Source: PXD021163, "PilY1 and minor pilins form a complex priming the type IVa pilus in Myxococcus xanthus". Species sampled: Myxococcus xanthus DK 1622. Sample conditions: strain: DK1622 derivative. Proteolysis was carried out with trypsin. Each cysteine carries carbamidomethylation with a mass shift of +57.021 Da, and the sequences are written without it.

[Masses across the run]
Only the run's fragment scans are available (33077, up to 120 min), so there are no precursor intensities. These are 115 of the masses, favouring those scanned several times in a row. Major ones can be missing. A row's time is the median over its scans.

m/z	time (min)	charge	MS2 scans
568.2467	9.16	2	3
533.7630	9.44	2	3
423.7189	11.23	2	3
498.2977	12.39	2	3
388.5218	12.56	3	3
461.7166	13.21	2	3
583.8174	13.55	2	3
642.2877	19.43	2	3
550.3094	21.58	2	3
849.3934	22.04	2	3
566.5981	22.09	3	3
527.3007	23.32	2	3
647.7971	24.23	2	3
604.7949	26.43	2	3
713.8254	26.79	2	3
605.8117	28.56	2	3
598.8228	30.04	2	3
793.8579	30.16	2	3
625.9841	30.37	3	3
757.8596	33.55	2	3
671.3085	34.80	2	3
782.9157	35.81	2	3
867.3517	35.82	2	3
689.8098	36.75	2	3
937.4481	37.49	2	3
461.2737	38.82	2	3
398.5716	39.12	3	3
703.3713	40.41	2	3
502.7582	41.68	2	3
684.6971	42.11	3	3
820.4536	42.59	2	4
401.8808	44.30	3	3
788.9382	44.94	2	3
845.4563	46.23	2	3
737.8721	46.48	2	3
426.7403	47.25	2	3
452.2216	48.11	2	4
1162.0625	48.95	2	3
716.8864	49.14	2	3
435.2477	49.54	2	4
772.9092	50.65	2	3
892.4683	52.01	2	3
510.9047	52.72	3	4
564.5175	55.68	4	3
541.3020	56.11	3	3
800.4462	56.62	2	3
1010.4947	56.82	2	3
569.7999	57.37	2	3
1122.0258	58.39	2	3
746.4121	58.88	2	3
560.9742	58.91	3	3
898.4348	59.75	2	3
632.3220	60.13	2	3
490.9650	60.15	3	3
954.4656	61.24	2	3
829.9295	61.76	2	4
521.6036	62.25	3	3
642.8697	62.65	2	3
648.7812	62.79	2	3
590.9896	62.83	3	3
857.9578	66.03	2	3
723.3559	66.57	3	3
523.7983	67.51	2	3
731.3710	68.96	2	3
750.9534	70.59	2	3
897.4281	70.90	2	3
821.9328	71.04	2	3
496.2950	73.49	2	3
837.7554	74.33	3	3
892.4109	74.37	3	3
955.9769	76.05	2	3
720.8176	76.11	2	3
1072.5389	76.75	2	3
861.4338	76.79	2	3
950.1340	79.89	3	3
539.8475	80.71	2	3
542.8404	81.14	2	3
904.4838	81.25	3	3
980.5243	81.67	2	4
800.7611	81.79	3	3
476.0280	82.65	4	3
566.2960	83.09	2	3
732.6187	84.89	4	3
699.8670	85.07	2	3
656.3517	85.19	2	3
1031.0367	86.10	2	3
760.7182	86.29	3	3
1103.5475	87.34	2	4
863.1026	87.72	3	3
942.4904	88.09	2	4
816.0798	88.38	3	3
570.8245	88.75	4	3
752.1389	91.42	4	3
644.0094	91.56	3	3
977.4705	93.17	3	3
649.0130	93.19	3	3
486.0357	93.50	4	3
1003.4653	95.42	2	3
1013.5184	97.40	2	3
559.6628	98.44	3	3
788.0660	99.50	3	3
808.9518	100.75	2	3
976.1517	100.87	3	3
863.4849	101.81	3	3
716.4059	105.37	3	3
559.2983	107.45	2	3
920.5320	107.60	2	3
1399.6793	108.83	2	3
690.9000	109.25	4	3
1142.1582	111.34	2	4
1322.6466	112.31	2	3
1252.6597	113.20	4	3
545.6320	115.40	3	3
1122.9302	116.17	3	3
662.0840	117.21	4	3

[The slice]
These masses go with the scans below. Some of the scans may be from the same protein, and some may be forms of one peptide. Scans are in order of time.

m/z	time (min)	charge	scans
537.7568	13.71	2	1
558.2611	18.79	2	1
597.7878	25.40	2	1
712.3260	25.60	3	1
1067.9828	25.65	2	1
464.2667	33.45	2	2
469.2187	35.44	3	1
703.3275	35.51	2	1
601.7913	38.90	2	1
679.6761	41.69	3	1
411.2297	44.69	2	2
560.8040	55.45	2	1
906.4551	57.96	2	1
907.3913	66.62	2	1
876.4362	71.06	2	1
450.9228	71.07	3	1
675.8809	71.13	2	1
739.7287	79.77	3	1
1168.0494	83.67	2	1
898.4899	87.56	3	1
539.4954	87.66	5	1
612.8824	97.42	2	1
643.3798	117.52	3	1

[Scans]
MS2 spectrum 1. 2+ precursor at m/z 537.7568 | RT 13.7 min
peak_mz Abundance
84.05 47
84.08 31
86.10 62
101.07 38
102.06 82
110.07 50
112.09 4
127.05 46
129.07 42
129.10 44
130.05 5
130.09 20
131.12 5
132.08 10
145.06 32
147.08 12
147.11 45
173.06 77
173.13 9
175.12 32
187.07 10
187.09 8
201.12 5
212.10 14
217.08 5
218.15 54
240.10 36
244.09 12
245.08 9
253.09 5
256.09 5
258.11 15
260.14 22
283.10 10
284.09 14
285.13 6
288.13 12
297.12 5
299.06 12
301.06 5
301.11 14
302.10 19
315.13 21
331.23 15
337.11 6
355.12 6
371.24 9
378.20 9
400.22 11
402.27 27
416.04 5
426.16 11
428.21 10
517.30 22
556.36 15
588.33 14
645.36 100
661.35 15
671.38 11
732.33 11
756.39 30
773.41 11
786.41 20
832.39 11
Shortlist:
- GDEQGADALAK: 0.99
Protein: Uncharacterized protein (MXAN_3132, Q1D7N8)
What each peak is: 147.11 = y1; 218.15 = y2; 331.23 = y3; 402.27 = y4; 517.30 = y5; 588.33 = y6; 645.36 = y7; 773.41 = y8; 173.06 = b2; 302.10 = b3; 129.10 = y1-H2O; 130.09 = y1-NH3; 201.12 = y2-NH3; 756.39 = y8-NH3; 378.20 = y8-H2O²⁺; 284.09 = b3-H2O; 145.06 = a2; 129.07 = int. GA; 187.07 = int. AD; 217.08 = int. DE-CO; 240.10 = int. EQ-H2O; 244.09 = int. GAD; 245.08 = int. DE; 258.11 = int. EQ; 297.12 = int. EQG-H2O; 315.13 = int. EQG; 84.05 = imm. E-H2O; 84.08 = imm. K-NH3; 86.10 = imm. L/I; 101.07 = imm. Q; 102.06 = imm. E

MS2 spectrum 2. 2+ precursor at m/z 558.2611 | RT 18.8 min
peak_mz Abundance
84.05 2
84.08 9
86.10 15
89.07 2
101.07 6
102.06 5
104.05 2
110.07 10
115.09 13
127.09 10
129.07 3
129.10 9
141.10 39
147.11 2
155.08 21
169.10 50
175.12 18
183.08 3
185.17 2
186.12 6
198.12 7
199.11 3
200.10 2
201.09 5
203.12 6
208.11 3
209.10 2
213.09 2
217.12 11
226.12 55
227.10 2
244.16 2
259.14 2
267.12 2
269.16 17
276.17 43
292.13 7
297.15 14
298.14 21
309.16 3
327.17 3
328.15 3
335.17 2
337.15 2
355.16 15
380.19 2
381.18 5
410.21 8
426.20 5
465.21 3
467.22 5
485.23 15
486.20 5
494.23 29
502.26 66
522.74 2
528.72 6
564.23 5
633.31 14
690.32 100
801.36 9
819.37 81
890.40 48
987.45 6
Shortlist:
- AGPAEGMPETR: 0.99
Protein: Hydroxylase (MXAN_0950, Q1DDR2)
What each peak is: 175.12 = y1; 276.17 = y2; 502.26 = y4; 633.31 = y5; 690.32 = y6; 819.37 = y7; 890.40 = y8; 987.45 = y9; 494.23 = y9²⁺; 522.74 = y10²⁺; 129.07 = b2; 226.12 = b3; 297.15 = b4; 426.20 = b5; 259.14 = y2-NH3; 485.23 = y4-NH3; 337.15 = y6-NH3²⁺; 801.36 = y7-H2O; 208.11 = b3-H2O; 465.21 = b6-H2O; 101.07 = a2; 198.12 = a3; 269.16 = a4; 127.09 = int. GP-CO; 141.10 = int. PA-CO; 155.08 = int. GP; 169.10 = int. PA; 183.08 = int. AE-H2O; 199.11 = int. PE-CO; 201.09 = int. AE; 227.10 = int. PE; 298.14 = int. PAE; 328.15 = int. PET; 355.16 = int. GPAE; 486.20 = int. PAEGM; 84.05 = imm. E-H2O; 102.06 = imm. E; 104.05 = imm. M

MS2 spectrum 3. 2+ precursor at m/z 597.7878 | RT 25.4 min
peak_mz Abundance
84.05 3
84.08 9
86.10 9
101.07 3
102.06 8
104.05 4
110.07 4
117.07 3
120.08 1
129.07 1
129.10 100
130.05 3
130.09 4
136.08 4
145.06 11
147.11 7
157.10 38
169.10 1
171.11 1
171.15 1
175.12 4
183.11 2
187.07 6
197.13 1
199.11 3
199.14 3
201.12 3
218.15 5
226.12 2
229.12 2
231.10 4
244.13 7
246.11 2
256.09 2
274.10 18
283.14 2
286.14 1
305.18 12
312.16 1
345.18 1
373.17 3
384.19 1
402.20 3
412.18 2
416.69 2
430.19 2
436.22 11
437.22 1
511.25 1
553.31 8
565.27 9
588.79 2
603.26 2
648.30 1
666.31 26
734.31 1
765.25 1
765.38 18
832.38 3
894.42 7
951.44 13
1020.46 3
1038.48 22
Shortlist:
- GVSGEVTEMSAK: 0.99
Protein: Uncharacterized protein (MXAN_3132, Q1D7N8)
What each peak is: 147.11 = y1; 218.15 = y2; 305.18 = y3; 436.22 = y4; 565.27 = y5; 666.31 = y6; 765.38 = y7; 894.42 = y8; 951.44 = y9; 1038.48 = y10; 157.10 = b2; 244.13 = b3; 430.19 = b5; 130.09 = y1-NH3; 201.12 = y2-NH3; 648.30 = y6-H2O; 1020.46 = y10-H2O; 226.12 = b3-H2O; 283.14 = b4-H2O; 412.18 = b5-H2O; 511.25 = b6-H2O; 129.10 = a2; 402.20 = a5; 588.79 = parent-H2O²⁺; 117.07 = int. SG-CO; 145.06 = int. SG; 187.07 = int. GE; 229.12 = int. EV; 231.10 = int. TE; 256.09 = int. SGE-H2O; 274.10 = int. SGE; 286.14 = int. GEV; 373.17 = int. VSGE; 84.05 = imm. E-H2O; 84.08 = imm. K-NH3; 102.06 = imm. E; 104.05 = imm. M

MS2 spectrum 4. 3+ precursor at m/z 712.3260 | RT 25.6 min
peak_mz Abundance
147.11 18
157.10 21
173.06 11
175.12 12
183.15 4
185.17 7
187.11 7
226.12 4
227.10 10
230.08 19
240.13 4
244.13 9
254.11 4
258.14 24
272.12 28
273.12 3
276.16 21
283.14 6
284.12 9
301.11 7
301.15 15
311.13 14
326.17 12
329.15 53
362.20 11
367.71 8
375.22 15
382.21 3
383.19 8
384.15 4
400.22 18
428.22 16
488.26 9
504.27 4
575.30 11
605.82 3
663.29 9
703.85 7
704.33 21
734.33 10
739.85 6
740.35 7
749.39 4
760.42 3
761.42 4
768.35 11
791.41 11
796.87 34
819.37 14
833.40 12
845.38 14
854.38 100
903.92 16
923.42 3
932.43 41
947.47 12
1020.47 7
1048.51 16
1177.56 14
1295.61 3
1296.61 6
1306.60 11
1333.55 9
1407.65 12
Shortlist:
- GDVGVDGGATEETKDEAEVEK: 0.99
Protein: Uncharacterized protein (MXAN_3132, Q1D7N8)
What each peak is: 147.11 = y1; 276.16 = y2; 375.22 = y3; 504.27 = y4; 575.30 = y5; 819.37 = y7; 947.47 = y8; 1048.51 = y9; 1177.56 = y10; 1306.60 = y11; 1407.65 = y12; 739.85 = y13²⁺; 768.35 = y14²⁺; 796.87 = y15²⁺; 854.38 = y16²⁺; 903.92 = y17²⁺; 932.43 = y18²⁺; 173.06 = b2; 272.12 = b3; 329.15 = b4; 428.22 = b5; 258.14 = y2-H2O; 845.38 = y16-H2O²⁺; 923.42 = y18-H2O²⁺; 254.11 = b3-H2O; 311.13 = b4-H2O; 244.13 = a3; 301.15 = a4; 400.22 = a5; 157.10 = int. VG; 230.08 = int. DGG; 301.11 = int. DGGA; 740.35 = y13²⁺ 13C

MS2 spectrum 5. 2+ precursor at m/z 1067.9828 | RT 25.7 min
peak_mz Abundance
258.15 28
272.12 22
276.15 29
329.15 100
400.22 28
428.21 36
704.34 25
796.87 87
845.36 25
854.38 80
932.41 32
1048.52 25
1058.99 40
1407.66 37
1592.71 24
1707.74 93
The same neutral mass as scan 4, in a different charge state and at about the same time. The peaks in common include that scan's b4, b5, y2, y9, y12, y15²⁺, y16²⁺ and y18²⁺.
Shortlist:
- GDVGVDGGATEETKDEAEVEK: 0.90
Protein: Uncharacterized protein (MXAN_3132, Q1D7N8)
What each peak is: 276.15 = y2; 704.34 = y6; 1048.52 = y9; 1407.66 = y12; 1592.71 = y15; 796.87 = y15²⁺; 1707.74 = y16; 854.38 = y16²⁺; 932.41 = y18²⁺; 272.12 = b3; 329.15 = b4; 428.21 = b5; 258.15 = y2-H2O; 845.36 = y16-H2O²⁺; 400.22 = a5; 1058.99 = parent-H2O²⁺

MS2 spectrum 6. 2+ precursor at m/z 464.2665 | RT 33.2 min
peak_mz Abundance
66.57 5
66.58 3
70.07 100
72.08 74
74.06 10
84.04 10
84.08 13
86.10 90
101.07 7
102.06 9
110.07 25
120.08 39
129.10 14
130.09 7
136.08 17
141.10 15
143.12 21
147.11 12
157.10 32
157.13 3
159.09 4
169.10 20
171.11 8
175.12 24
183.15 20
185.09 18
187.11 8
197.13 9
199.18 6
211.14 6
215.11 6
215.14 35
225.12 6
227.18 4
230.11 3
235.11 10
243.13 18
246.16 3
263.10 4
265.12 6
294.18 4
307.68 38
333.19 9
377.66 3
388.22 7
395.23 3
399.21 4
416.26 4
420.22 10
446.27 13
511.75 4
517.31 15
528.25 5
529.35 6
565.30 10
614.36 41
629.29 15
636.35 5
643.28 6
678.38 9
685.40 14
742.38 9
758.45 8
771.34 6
Shortlist:
- ELAPALSAR: 0.99
Protein: Hydroxylase (MXAN_0950, Q1DDR2)
What each peak is: 175.12 = y1; 246.16 = y2; 333.19 = y3; 446.27 = y4; 517.31 = y5; 614.36 = y6; 307.68 = y6²⁺; 685.40 = y7; 243.13 = b2; 225.12 = b2-H2O; 102.06 = a1; 215.14 = a2; 141.10 = int. AP-CO; 169.10 = int. AP; 70.07 = imm. P; 84.04 = imm. E-H2O; 86.10 = imm. L/I

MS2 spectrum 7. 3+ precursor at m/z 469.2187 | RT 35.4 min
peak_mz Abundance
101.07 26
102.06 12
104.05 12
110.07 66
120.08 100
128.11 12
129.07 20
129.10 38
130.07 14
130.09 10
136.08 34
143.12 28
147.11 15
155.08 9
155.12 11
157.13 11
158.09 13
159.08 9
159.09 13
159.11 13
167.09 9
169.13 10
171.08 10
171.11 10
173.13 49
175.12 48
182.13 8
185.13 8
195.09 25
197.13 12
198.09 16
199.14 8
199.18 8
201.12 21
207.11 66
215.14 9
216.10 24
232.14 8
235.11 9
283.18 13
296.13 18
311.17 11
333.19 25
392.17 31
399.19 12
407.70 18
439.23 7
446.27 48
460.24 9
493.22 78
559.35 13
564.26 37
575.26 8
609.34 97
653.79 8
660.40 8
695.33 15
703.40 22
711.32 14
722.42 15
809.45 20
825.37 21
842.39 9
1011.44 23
Shortlist:
- VTGHWNFATGCR: 0.99
Protein: Hydroxylase (MXAN_0950, Q1DDR2)
What each peak is: 175.12 = y1; 392.17 = y3; 493.22 = y4; 564.26 = y5; 711.32 = y6; 825.37 = y7; 1011.44 = y8; 653.79 = y11²⁺; 201.12 = b2; 695.33 = b6; 842.39 = b7; 158.09 = y1-NH3; 173.13 = a2; 296.13 = int. TGH; 110.07 = imm. H; 120.08 = imm. F; 159.09 = imm. W

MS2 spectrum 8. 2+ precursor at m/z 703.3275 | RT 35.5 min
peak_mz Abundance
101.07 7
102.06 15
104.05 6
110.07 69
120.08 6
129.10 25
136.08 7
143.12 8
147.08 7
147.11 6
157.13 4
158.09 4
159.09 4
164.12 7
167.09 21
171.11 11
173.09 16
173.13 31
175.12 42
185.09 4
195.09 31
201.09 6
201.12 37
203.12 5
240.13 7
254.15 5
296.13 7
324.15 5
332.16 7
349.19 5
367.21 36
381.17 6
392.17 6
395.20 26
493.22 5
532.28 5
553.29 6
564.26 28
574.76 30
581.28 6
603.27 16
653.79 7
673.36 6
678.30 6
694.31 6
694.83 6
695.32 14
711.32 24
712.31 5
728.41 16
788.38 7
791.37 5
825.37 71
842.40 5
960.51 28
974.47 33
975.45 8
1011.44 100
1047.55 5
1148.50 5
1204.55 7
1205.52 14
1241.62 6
The same neutral mass as scan 7, in a different charge state and at about the same time. Shared peaks include scan 7's y1, y3, y4, y5, y6, y7, y8 and y11²⁺.
Shortlist:
- VTGHWNFATGCR: 0.99
Protein: Hydroxylase (MXAN_0950, Q1DDR2)
What each peak is: 175.12 = y1; 392.17 = y3; 493.22 = y4; 564.26 = y5; 711.32 = y6; 825.37 = y7; 1011.44 = y8; 1148.50 = y9; 574.76 = y9²⁺; 1205.52 = y10; 603.27 = y10²⁺; 653.79 = y11²⁺; 201.12 = b2; 395.20 = b4; 581.28 = b5; 695.32 = b6; 842.40 = b7; 158.09 = y1-NH3; 240.13 = b3-H2O; 678.30 = b6-NH3; 173.13 = a2; 367.21 = a4; 553.29 = a5; 694.31 = parent-H2O²⁺; 167.09 = int. GH-CO; 173.09 = int. AT; 195.09 = int. GH; 296.13 = int. TGH; 324.15 = int. HW; 381.17 = int. GHW; 110.07 = imm. H; 120.08 = imm. F; 159.09 = imm. W

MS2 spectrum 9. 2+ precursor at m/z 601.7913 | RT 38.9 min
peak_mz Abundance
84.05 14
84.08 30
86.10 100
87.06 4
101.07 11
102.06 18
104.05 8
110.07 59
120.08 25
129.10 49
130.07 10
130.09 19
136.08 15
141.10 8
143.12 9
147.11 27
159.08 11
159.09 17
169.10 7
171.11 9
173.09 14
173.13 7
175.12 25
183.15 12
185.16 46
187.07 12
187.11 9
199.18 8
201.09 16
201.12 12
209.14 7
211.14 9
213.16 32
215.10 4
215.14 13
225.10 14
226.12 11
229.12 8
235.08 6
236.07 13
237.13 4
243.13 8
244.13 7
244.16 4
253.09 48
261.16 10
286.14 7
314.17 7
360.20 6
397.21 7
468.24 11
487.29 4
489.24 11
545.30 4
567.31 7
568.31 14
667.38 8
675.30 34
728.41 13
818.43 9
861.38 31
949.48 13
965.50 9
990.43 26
Shortlist:
- VLEWGEENAR: 0.99
Protein: S-adenosylmethionine-dependent methyltransferase domain-containing protein (MXAN_5117, Q1D252)
What each peak is: 175.12 = y1; 360.20 = y3; 489.24 = y4; 675.30 = y6; 861.38 = y7; 990.43 = y8; 213.16 = b2; 185.16 = a2; 84.05 = imm. E-H2O; 86.10 = imm. L/I; 87.06 = imm. N; 102.06 = imm. E; 159.09 = imm. W

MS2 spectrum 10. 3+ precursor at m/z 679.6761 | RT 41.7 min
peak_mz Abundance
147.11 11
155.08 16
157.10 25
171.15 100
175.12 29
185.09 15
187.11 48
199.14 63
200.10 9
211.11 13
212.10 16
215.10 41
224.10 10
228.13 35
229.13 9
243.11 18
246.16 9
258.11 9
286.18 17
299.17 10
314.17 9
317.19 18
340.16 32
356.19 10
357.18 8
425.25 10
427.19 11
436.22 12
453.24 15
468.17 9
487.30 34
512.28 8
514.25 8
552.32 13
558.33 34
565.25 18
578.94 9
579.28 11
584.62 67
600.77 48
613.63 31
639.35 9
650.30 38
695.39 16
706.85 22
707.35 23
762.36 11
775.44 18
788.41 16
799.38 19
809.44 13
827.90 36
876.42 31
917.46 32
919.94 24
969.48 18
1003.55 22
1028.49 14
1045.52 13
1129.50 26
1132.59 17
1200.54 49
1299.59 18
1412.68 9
Shortlist:
- VVSPGGQLVACCNHAGLAAR: 0.99
Protein: S-adenosylmethionine-dependent methyltransferase domain-containing protein (MXAN_5117, Q1D252)
What each peak is: 175.12 = y1; 246.16 = y2; 317.19 = y3; 487.30 = y5; 558.33 = y6; 695.39 = y7; 809.44 = y8; 969.48 = y9; 1129.50 = y10; 565.25 = y10²⁺; 1200.54 = y11; 600.77 = y11²⁺; 1299.59 = y12; 650.30 = y12²⁺; 1412.68 = y13; 706.85 = y13²⁺; 799.38 = y15²⁺; 827.90 = y16²⁺; 876.42 = y17²⁺; 584.62 = y17³⁺; 919.94 = y18²⁺; 613.63 = y18³⁺; 199.14 = b2; 286.18 = b3; 229.13 = y2-NH3; 762.36 = y14-NH3²⁺; 171.15 = a2; 155.08 = int. PG; 157.10 = int. SP-CO; 185.09 = int. SP; 187.11 = int. VS; 212.10 = int. PGG; 243.11 = int. GGQ; 299.17 = int. GQL; 340.16 = int. PGGQ; 356.19 = int. GGQL; 453.24 = int. PGGQL; 552.32 = int. PGGQLV; 707.35 = y13²⁺ 13C

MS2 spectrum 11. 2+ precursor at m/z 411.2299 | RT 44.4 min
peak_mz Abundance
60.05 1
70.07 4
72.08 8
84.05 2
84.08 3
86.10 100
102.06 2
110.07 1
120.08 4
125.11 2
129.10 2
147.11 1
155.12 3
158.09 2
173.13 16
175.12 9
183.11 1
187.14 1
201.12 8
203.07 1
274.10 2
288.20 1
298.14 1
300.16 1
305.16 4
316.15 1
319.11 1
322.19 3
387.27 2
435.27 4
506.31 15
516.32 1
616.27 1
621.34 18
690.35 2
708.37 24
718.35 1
Shortlist:
- LSDALFR: 0.99
Protein: Peptidase, S9B (Dipeptidyl peptidase IV) subfamily (MXAN_6038, Q1CZK0)
What each peak is: 175.12 = y1; 322.19 = y2; 435.27 = y3; 506.31 = y4; 621.34 = y5; 708.37 = y6; 201.12 = b2; 316.15 = b3; 158.09 = y1-NH3; 305.16 = y2-NH3; 690.35 = y6-H2O; 183.11 = b2-H2O; 298.14 = b3-H2O; 173.13 = a2; 203.07 = int. SD; 274.10 = int. SDA; 300.16 = int. DAL; 60.05 = imm. S; 86.10 = imm. L/I; 120.08 = imm. F

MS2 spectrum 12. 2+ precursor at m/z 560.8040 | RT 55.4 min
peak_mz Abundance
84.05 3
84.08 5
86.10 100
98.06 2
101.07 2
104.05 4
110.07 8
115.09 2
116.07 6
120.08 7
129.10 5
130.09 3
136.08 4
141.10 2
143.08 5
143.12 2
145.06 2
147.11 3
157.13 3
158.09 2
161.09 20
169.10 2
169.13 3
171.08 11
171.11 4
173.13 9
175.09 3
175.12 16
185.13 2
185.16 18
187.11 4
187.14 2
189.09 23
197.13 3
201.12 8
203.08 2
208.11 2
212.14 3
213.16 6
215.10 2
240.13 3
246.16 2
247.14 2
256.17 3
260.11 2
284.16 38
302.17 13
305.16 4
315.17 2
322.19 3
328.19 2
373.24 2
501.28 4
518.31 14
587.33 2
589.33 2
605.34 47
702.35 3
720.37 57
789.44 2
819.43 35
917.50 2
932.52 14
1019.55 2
Shortlist:
- TSLVDSPVFR: 0.99
Protein: Hydroxylase (MXAN_0950, Q1DDR2)
What each peak is: 175.12 = y1; 322.19 = y2; 518.31 = y4; 605.34 = y5; 720.37 = y6; 819.43 = y7; 932.52 = y8; 1019.55 = y9; 189.09 = b2; 302.17 = b3; 158.09 = y1-NH3; 305.16 = y2-NH3; 501.28 = y4-NH3; 587.33 = y5-H2O; 171.08 = b2-H2O; 284.16 = b3-H2O; 161.09 = a2; 169.13 = int. PV-CO; 173.13 = int. SL-CO; 185.16 = int. LV-CO; 187.11 = int. VD-CO; 197.13 = int. PV; 201.12 = int. SL; 213.16 = int. LV; 215.10 = int. VD; 247.14 = int. VF; 328.19 = int. LVD; 86.10 = imm. L/I; 120.08 = imm. F

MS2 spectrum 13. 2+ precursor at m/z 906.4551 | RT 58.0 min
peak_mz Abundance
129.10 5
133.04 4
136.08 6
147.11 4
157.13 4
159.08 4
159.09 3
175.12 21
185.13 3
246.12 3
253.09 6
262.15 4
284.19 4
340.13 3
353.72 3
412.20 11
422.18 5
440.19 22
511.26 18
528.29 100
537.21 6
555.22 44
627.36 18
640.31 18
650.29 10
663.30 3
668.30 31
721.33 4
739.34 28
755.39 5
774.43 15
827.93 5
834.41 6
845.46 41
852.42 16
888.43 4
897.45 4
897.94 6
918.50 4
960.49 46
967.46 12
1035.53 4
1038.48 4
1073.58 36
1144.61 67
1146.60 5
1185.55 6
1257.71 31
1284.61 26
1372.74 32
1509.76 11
Shortlist:
- GTGSHDIAIDAFVPQQR: 0.99
Protein: Hydroxylase (MXAN_0950, Q1DDR2)
What each peak is: 175.12 = y1; 528.29 = y4; 627.36 = y5; 774.43 = y6; 845.46 = y7; 960.49 = y8; 1073.58 = y9; 1144.61 = y10; 1257.71 = y11; 1372.74 = y12; 1509.76 = y13; 755.39 = y13²⁺; 159.08 = b2; 440.19 = b5; 555.22 = b6; 668.30 = b7; 739.34 = b8; 852.42 = b9; 967.46 = b10; 1038.48 = b11; 1185.55 = b12; 1284.61 = b13; 511.26 = y4-NH3; 422.18 = b5-H2O; 537.21 = b6-H2O; 650.29 = b7-H2O; 721.33 = b8-H2O; 834.41 = b9-H2O; 412.20 = a5; 640.31 = a7; 897.45 = parent-H2O²⁺; 897.94 = parent-NH3²⁺; 157.13 = int. IA-CO; 185.13 = int. IA; 253.09 = int. HD; 340.13 = int. SHD

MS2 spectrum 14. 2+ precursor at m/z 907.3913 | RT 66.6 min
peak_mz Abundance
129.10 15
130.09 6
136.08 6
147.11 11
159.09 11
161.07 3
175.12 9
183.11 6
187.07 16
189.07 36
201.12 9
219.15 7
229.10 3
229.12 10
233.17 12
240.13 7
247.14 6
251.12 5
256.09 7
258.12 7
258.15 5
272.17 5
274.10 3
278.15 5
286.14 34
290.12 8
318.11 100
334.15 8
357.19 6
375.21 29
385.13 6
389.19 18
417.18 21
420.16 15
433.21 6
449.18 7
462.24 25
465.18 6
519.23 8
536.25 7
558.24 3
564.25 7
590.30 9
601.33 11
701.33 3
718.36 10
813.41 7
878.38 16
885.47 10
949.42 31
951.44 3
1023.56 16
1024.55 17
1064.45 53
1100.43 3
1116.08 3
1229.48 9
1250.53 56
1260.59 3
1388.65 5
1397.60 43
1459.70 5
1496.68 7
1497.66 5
Shortlist:
- MGEVFWDACQQSPMK: 0.99
Protein: Hydroxylase (MXAN_0950, Q1DDR2)
What each peak is: 147.11 = y1; 278.15 = y2; 375.21 = y3; 462.24 = y4; 590.30 = y5; 718.36 = y6; 878.38 = y7; 949.42 = y8; 1064.45 = y9; 1250.53 = y10; 1397.60 = y11; 1496.68 = y12; 189.07 = b2; 318.11 = b3; 417.18 = b4; 564.25 = b5; 129.10 = y1-H2O; 130.09 = y1-NH3; 701.33 = y6-NH3; 161.07 = a2; 290.12 = a3; 389.19 = a4; 536.25 = a5; 187.07 = int. GE; 201.12 = int. EV-CO; 219.15 = int. VF-CO; 229.10 = int. PM; 229.12 = int. EV; 247.14 = int. VF; 286.14 = int. GEV; 334.15 = int. FW; 433.21 = int. GEVF; 449.18 = int. FWD; 159.09 = imm. W

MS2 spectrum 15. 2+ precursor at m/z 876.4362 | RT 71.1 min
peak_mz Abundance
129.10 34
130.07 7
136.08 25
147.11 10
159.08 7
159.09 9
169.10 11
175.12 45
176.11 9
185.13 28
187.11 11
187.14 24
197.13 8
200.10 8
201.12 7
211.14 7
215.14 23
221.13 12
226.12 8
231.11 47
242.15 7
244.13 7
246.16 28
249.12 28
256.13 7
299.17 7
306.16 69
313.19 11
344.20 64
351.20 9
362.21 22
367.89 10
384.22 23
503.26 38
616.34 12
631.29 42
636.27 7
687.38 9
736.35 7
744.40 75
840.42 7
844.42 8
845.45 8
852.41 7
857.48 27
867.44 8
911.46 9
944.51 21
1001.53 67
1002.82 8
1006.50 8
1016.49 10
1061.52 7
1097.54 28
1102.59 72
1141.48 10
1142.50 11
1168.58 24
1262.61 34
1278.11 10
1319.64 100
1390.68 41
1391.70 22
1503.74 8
Shortlist:
- FTLAGCTGSLGALGAEAR: 0.90
Protein: Peroxiredoxin (MXAN_5022, Q1D2E6)
What each peak is: 175.12 = y1; 246.16 = y2; 503.26 = y5; 616.34 = y6; 687.38 = y7; 744.40 = y8; 857.48 = y9; 944.51 = y10; 1001.53 = y11; 1102.59 = y12; 1262.61 = y13; 1319.64 = y14; 1390.68 = y15; 1503.74 = y16; 249.12 = b2; 362.21 = b3; 231.11 = b2-H2O; 344.20 = b3-H2O; 221.13 = a2; 867.44 = parent-H2O²⁺; 159.08 = int. TG; 185.13 = int. LA; 187.14 = int. TL-CO; 197.13 = int. TL-H2O; 201.12 = int. SL; 215.14 = int. TL; 242.15 = int. LAG; 299.17 = int. GALG; 313.19 = int. ALGA

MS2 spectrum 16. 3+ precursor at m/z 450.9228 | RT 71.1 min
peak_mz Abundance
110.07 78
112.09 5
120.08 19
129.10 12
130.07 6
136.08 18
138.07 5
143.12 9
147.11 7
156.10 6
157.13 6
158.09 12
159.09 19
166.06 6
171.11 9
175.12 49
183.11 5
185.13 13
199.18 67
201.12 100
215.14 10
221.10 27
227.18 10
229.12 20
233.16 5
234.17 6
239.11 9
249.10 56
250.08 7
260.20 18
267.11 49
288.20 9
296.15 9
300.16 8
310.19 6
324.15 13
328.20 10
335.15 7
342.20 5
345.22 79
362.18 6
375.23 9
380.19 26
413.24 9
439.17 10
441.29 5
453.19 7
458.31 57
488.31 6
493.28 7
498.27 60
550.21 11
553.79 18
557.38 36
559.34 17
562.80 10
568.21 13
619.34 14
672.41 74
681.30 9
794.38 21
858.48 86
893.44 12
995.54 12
Shortlist:
- IIEHWDVLGLR: 0.99
Protein: Hydroxylase (MXAN_0950, Q1DDR2)
What each peak is: 175.12 = y1; 288.20 = y2; 345.22 = y3; 458.31 = y4; 557.38 = y5; 672.41 = y6; 858.48 = y7; 995.54 = y8; 498.27 = y8²⁺; 562.80 = y9²⁺; 619.34 = y10²⁺; 227.18 = b2; 493.28 = b4; 794.38 = b6; 893.44 = b7; 158.09 = y1-NH3; 328.20 = y3-NH3; 441.29 = y4-NH3; 553.79 = y9-H2O²⁺; 199.18 = a2; 143.12 = int. LG-CO; 171.11 = int. LG; 239.11 = int. EH-CO; 249.10 = int. EH-H2O; 267.11 = int. EH; 296.15 = int. HW-CO; 324.15 = int. HW; 362.18 = int. IEH-H2O; 380.19 = int. IEH; 439.17 = int. HWD; 453.19 = int. EHW; 568.21 = int. EHWD; 110.07 = imm. H; 112.09 = imm. R-NH3; 159.09 = imm. W
Apparently also in the isolation window: DILALDLK/2 at m/z 450.77, with 147.11 = y1; 229.12 = b2; 260.20 = y2; 342.20 = b3; 375.23 = y3; 413.24 = b4; 488.31 = y4; 559.34 = y5

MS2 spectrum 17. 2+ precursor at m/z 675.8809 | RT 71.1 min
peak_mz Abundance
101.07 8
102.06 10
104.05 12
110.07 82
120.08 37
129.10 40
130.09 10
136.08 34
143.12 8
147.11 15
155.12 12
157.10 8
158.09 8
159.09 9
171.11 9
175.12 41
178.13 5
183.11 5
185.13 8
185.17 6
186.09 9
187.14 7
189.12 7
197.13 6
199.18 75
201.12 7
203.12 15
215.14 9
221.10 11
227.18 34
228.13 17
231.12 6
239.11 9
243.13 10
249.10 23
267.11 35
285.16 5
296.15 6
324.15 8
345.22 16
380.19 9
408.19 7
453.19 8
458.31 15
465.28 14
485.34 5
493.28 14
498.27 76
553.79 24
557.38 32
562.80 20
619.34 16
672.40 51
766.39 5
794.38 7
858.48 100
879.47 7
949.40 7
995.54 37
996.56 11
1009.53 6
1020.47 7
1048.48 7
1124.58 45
The same neutral mass as scan 16, at another charge and at about the same time. Recurring here: scan 16's y4, y5, y6, y7, y8, y8²⁺, y9²⁺ and y10²⁺.
Shortlist:
- IIEHWDVLGLR: 0.99
Protein: Hydroxylase (MXAN_0950, Q1DDR2)
What each peak is: 175.12 = y1; 345.22 = y3; 458.31 = y4; 557.38 = y5; 672.40 = y6; 858.48 = y7; 995.54 = y8; 498.27 = y8²⁺; 1124.58 = y9; 562.80 = y9²⁺; 619.34 = y10²⁺; 227.18 = b2; 493.28 = b4; 794.38 = b6; 158.09 = y1-NH3; 553.79 = y9-H2O²⁺; 199.18 = a2; 465.28 = a4; 766.39 = a6; 143.12 = int. LG-CO; 171.11 = int. LG; 215.14 = int. IE-CO; 239.11 = int. EH-CO; 243.13 = int. IE; 249.10 = int. EH-H2O; 267.11 = int. EH; 296.15 = int. HW-CO; 324.15 = int. HW; 380.19 = int. IEH; 453.19 = int. EHW; 102.06 = imm. E; 110.07 = imm. H; 159.09 = imm. W

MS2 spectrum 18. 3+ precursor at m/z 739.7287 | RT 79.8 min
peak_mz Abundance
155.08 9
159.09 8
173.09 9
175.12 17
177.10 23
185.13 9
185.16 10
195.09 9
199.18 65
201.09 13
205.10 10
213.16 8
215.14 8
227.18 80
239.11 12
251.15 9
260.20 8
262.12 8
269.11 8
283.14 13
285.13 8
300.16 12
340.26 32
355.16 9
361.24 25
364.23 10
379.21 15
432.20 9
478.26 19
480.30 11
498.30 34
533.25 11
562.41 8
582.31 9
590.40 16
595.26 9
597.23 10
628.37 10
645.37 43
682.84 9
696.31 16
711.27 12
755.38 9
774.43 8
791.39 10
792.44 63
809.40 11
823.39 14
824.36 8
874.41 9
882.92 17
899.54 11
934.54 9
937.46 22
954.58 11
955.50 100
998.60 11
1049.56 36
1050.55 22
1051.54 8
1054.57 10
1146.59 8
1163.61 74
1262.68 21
Shortlist:
- LLLIHGTADDNVYFFHTLK: 0.99
Protein: Peptidase, S9B (Dipeptidyl peptidase IV) subfamily (MXAN_6038, Q1CZK0)
What each peak is: 260.20 = y2; 361.24 = y3; 498.30 = y4; 645.37 = y5; 792.44 = y6; 955.50 = y7; 478.26 = y7²⁺; 1054.57 = y8; 882.92 = y15²⁺; 227.18 = b2; 340.26 = b3; 590.40 = b5; 934.54 = b9; 1049.56 = b10; 1163.61 = b11; 582.31 = b11²⁺; 1262.68 = b12; 480.30 = y4-H2O; 774.43 = y6-H2O; 874.41 = y15-NH3²⁺; 1146.59 = b11-NH3; 199.18 = a2; 562.41 = a5; 155.08 = int. TA-H2O; 173.09 = int. TA; 195.09 = int. HG; 215.14 = int. TL; 239.11 = int. HT; 251.15 = int. IH; 285.13 = int. FH; 364.23 = int. LIH; 432.20 = int. FFH; 533.25 = int. FFHT; 595.26 = int. YFFH

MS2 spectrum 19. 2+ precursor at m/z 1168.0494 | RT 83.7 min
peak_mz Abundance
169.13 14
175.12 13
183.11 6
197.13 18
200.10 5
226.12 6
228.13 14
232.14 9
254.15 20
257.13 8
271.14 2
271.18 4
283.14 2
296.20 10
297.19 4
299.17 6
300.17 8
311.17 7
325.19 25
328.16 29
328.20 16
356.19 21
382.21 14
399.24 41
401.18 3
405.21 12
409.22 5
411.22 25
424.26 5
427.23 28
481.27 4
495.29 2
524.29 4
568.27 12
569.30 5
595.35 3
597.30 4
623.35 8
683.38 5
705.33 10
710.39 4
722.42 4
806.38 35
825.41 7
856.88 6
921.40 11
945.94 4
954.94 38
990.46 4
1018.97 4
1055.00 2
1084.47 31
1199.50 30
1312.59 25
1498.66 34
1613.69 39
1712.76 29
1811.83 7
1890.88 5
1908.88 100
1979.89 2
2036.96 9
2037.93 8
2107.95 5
Shortlist:
- AGVAGAPVVDWLDYDTHYTER: 0.99
Protein: Peptidase, S9B (Dipeptidyl peptidase IV) subfamily (MXAN_6038, Q1CZK0)
What each peak is: 175.12 = y1; 405.21 = y3; 568.27 = y4; 705.33 = y5; 806.38 = y6; 921.40 = y7; 1084.47 = y8; 1199.50 = y9; 1312.59 = y10; 1498.66 = y11; 1613.69 = y12; 1712.76 = y13; 856.88 = y13²⁺; 1811.83 = y14; 1908.88 = y15; 954.94 = y15²⁺; 990.46 = y16²⁺; 1018.97 = y17²⁺; 228.13 = b3; 299.17 = b4; 356.19 = b5; 427.23 = b6; 524.29 = b7; 623.35 = b8; 722.42 = b9; 1890.88 = y15-H2O; 945.94 = y15-H2O²⁺; 409.22 = b6-H2O; 271.18 = a4; 328.20 = a5; 399.24 = a6; 595.35 = a8; 169.13 = int. PV-CO; 197.13 = int. PV; 200.10 = int. AGA; 226.12 = int. GAP; 296.20 = int. PVV; 325.19 = int. GAPV; 401.18 = int. VDW; 411.22 = int. PVVD; 597.30 = int. PVVDW; 710.39 = int. PVVDWL

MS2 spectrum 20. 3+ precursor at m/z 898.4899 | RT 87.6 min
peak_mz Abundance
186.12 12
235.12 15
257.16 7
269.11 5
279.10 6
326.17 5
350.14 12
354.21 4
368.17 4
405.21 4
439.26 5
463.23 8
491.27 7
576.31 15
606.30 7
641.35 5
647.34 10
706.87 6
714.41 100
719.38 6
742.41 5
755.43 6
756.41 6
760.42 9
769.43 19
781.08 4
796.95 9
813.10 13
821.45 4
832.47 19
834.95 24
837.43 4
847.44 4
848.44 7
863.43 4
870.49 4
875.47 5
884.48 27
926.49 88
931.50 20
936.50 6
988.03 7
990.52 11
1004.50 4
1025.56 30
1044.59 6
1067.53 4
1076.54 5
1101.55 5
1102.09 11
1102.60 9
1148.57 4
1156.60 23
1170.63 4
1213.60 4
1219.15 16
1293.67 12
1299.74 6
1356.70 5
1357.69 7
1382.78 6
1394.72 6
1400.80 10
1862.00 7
Shortlist:
- AGKPHDLLPLSGLTHMVPDPLVTER: 0.99
Protein: Peptidase, S9B (Dipeptidyl peptidase IV) subfamily (MXAN_6038, Q1CZK0)
What each peak is: 405.21 = y3; 714.41 = y6; 926.49 = y8; 1025.56 = y9; 1156.60 = y10; 1293.67 = y11; 647.34 = y11²⁺; 1394.72 = y12; 1862.00 = y17; 931.50 = y17²⁺; 988.03 = y18²⁺; 1044.59 = y19²⁺; 1102.09 = y20²⁺; 1170.63 = y21²⁺; 1219.15 = y22²⁺; 813.10 = y22³⁺; 257.16 = b3; 354.21 = b4; 491.27 = b5; 606.30 = b6; 719.38 = b7; 832.47 = b8; 1299.74 = b13; 1400.80 = b14; 769.43 = b15²⁺; 834.95 = b16²⁺; 884.48 = b17²⁺; 990.52 = b19²⁺; 1382.78 = b14-H2O; 760.42 = b15-H2O²⁺; 875.47 = b17-H2O²⁺; 186.12 = int. GK; 235.12 = int. PH; 269.11 = int. HM; 326.17 = int. DPL; 368.17 = int. HMV; 439.26 = int. DLLP; 463.23 = int. PHDL; 576.31 = int. PHDLL

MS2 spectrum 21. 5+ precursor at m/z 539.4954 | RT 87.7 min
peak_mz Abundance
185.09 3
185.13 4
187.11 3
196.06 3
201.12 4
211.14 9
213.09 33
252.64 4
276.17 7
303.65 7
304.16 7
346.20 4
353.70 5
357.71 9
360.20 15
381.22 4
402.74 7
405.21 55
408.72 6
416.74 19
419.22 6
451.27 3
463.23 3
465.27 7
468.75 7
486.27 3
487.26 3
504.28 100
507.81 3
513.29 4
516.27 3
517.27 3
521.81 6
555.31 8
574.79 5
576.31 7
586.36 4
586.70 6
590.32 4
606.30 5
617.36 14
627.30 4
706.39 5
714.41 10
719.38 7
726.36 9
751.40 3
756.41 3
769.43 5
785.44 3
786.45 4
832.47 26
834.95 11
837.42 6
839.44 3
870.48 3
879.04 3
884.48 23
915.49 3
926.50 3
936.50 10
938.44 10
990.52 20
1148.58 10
The same neutral mass as scan 20, at another charge and at about the same time. Recurring here: that scan's b8, b15²⁺, b16²⁺, b17²⁺, b19²⁺, y3, y6 and y8.
Shortlist:
- AGKPHDLLPLSGLTHMVPDPLVTER: 0.99
Protein: Peptidase, S9B (Dipeptidyl peptidase IV) subfamily (MXAN_6038, Q1CZK0)
What each peak is: 304.16 = y2; 405.21 = y3; 504.28 = y4; 252.64 = y4²⁺; 617.36 = y5; 714.41 = y6; 357.71 = y6²⁺; 926.50 = y8; 513.29 = y9²⁺; 606.30 = b6; 303.65 = b6²⁺; 719.38 = b7; 360.20 = b7²⁺; 832.47 = b8; 416.74 = b8²⁺; 465.27 = b9²⁺; 521.81 = b10²⁺; 769.43 = b15²⁺; 834.95 = b16²⁺; 884.48 = b17²⁺; 990.52 = b19²⁺; 486.27 = y4-H2O; 487.26 = y4-NH3; 185.09 = int. PD-CO; 201.12 = int. LS; 211.14 = int. LP; 213.09 = int. PD; 463.23 = int. PHDL; 576.31 = int. PHDLL

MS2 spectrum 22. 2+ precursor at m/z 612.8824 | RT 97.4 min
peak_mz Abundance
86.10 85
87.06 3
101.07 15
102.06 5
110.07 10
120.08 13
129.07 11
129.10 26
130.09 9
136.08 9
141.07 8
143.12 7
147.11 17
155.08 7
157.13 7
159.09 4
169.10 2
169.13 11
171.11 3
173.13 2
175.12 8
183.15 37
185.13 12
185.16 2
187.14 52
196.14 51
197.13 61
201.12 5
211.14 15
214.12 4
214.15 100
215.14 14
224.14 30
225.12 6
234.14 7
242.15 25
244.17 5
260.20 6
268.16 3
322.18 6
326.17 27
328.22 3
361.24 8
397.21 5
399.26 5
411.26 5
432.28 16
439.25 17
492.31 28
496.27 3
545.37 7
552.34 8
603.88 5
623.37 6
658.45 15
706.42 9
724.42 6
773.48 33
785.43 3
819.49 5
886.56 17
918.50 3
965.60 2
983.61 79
Shortlist:
- QLPLDLIATLK: 0.99
Protein: Hydroxylase (MXAN_0950, Q1DDR2)
What each peak is: 147.11 = y1; 260.20 = y2; 361.24 = y3; 432.28 = y4; 545.37 = y5; 658.45 = y6; 773.48 = y7; 886.56 = y8; 983.61 = y9; 492.31 = y9²⁺; 242.15 = b2; 129.10 = y1-H2O; 130.09 = y1-NH3; 965.60 = y9-H2O; 224.14 = b2-H2O; 225.12 = b2-NH3; 322.18 = b3-NH3; 101.07 = a1; 214.15 = a2; 603.88 = parent-H2O²⁺; 157.13 = int. IA-CO; 183.15 = int. LP-CO; 185.13 = int. IA; 187.14 = int. TL-CO; 197.13 = int. TL-H2O; 211.14 = int. LP; 215.14 = int. TL; 326.17 = int. PLD; 399.26 = int. LIAT; 439.25 = int. LPLD; 552.34 = int. PLDLI; 623.37 = int. PLDLIA; 86.10 = imm. L/I

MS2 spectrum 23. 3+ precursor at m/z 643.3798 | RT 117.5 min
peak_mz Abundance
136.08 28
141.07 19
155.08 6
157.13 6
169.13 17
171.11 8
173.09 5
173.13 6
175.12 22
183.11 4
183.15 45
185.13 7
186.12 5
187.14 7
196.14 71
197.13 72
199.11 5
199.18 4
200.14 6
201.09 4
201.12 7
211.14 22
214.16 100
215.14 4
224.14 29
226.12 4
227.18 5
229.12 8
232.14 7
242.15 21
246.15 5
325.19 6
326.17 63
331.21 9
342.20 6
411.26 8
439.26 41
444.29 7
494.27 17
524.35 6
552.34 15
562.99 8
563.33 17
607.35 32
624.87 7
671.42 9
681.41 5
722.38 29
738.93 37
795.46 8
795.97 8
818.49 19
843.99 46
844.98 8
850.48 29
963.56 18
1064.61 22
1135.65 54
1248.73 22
Relative to scan 22, the neutral mass is about 703.37 Da heavier. Shared peaks include scan 22's b2. Moved by the same mass: scan 22's y1 to 850.48 (y7 here), y2 to 963.56 (y8 here), y3 to 1064.61 (y9 here), y4 to 1135.65 (y10 here), y5 to 1248.73 (y11 here).
Shortlist:
- QLPLDLIATLKDIGVYR: 0.99
Protein: Hydroxylase (MXAN_0950, Q1DDR2)
What each peak is: 175.12 = y1; 494.27 = y4; 607.35 = y5; 722.38 = y6; 850.48 = y7; 963.56 = y8; 1064.61 = y9; 1135.65 = y10; 1248.73 = y11; 624.87 = y11²⁺; 681.41 = y12²⁺; 738.93 = y13²⁺; 795.46 = y14²⁺; 843.99 = y15²⁺; 562.99 = y15³⁺; 242.15 = b2; 224.14 = b2-H2O; 214.16 = a2; 155.08 = int. AT-H2O; 157.13 = int. IA-CO; 171.11 = int. IG; 173.09 = int. AT; 183.15 = int. LP-CO; 185.13 = int. IA; 187.14 = int. TL-CO; 197.13 = int. TL-H2O; 199.18 = int. LI-CO; 201.12 = int. LD-CO; 211.14 = int. LP; 215.14 = int. TL; 227.18 = int. LI; 229.12 = int. LD; 326.17 = int. PLD; 342.20 = int. LDL; 439.26 = int. LPLD; 552.34 = int. PLDLI; 136.08 = imm. Y; 795.97 = y14²⁺ 13C
Apparently also in the isolation window: ADVELGATDQLFNLLVGR/3 at m/z 644.35, with 232.14 = y2; 331.21 = y3; 444.29 = y4; 671.42 = y6; 818.49 = y7

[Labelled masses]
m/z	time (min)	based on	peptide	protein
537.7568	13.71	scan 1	GDEQGADALAK	Uncharacterized protein (Q1D7N8)
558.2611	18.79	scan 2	AGPAEGMPETR	Hydroxylase (Q1DDR2)
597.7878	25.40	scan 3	GVSGEVTEMSAK	Uncharacterized protein (Q1D7N8)
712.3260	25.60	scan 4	GDVGVDGGATEETKDEAEVEK	Uncharacterized protein (Q1D7N8)
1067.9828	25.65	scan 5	GDVGVDGGATEETKDEAEVEK	Uncharacterized protein (Q1D7N8)
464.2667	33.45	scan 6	ELAPALSAR	Hydroxylase (Q1DDR2)
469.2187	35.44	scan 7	VTGHWNFATGCR	Hydroxylase (Q1DDR2)
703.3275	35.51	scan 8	VTGHWNFATGCR	Hydroxylase (Q1DDR2)
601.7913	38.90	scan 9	VLEWGEENAR	S-adenosylmethionine-dependent methyltransferase domain-containing protein (Q1D252)
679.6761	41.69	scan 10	VVSPGGQLVACCNHAGLAAR	S-adenosylmethionine-dependent methyltransferase domain-containing protein (Q1D252)
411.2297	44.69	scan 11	LSDALFR	Peptidase, S9B (Dipeptidyl peptidase IV) subfamily (Q1CZK0)
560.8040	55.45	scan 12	TSLVDSPVFR	Hydroxylase (Q1DDR2)
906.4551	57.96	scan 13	GTGSHDIAIDAFVPQQR	Hydroxylase (Q1DDR2)
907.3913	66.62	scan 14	MGEVFWDACQQSPMK	Hydroxylase (Q1DDR2)
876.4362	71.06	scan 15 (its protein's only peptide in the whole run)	FTLAGCTGSLGALGAEAR	Peroxiredoxin (Q1D2E6) (rests on one peptide)
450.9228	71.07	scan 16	IIEHWDVLGLR	Hydroxylase (Q1DDR2)
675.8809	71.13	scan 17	IIEHWDVLGLR	Hydroxylase (Q1DDR2)
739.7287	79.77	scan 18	LLLIHGTADDNVYFFHTLK	Peptidase, S9B (Dipeptidyl peptidase IV) subfamily (Q1CZK0)
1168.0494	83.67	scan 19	AGVAGAPVVDWLDYDTHYTER	Peptidase, S9B (Dipeptidyl peptidase IV) subfamily (Q1CZK0)
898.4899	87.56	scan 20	AGKPHDLLPLSGLTHMVPDPLVTER	Peptidase, S9B (Dipeptidyl peptidase IV) subfamily (Q1CZK0)
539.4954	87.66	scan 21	AGKPHDLLPLSGLTHMVPDPLVTER	Peptidase, S9B (Dipeptidyl peptidase IV) subfamily (Q1CZK0)
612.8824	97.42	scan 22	QLPLDLIATLK	Hydroxylase (Q1DDR2)
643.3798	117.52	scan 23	QLPLDLIATLKDIGVYR	Hydroxylase (Q1DDR2)

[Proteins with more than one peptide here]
- Scans 1, 3, 4 and 5: 3 peptides of Uncharacterized protein (MXAN_3132, Q1D7N8). These scans cover residues 16-36, 88-99 and 205-215 of its 229 residues.
- Scans 2, 6, 7, 8, 12, 13, 14, 16, 17, 22 and 23: 9 peptides of Hydroxylase (MXAN_0950, Q1DDR2). These scans cover residues 15-23, 32-48, 132-143, 163-173, 184-211, 268-277 and 297-311 of its 389 residues.
- Scans 9 and 10: 2 peptides of S-adenosylmethionine-dependent methyltransferase domain-containing protein (MXAN_5117, Q1D252). These scans cover residues 188-197 and 261-280 of its 328 residues.
- Scans 11, 18, 19, 20 and 21: 4 peptides of Peptidase, S9B (Dipeptidyl peptidase IV) subfamily (MXAN_6038, Q1CZK0). These scans cover residues 621-641 and 671-721 of its 734 residues.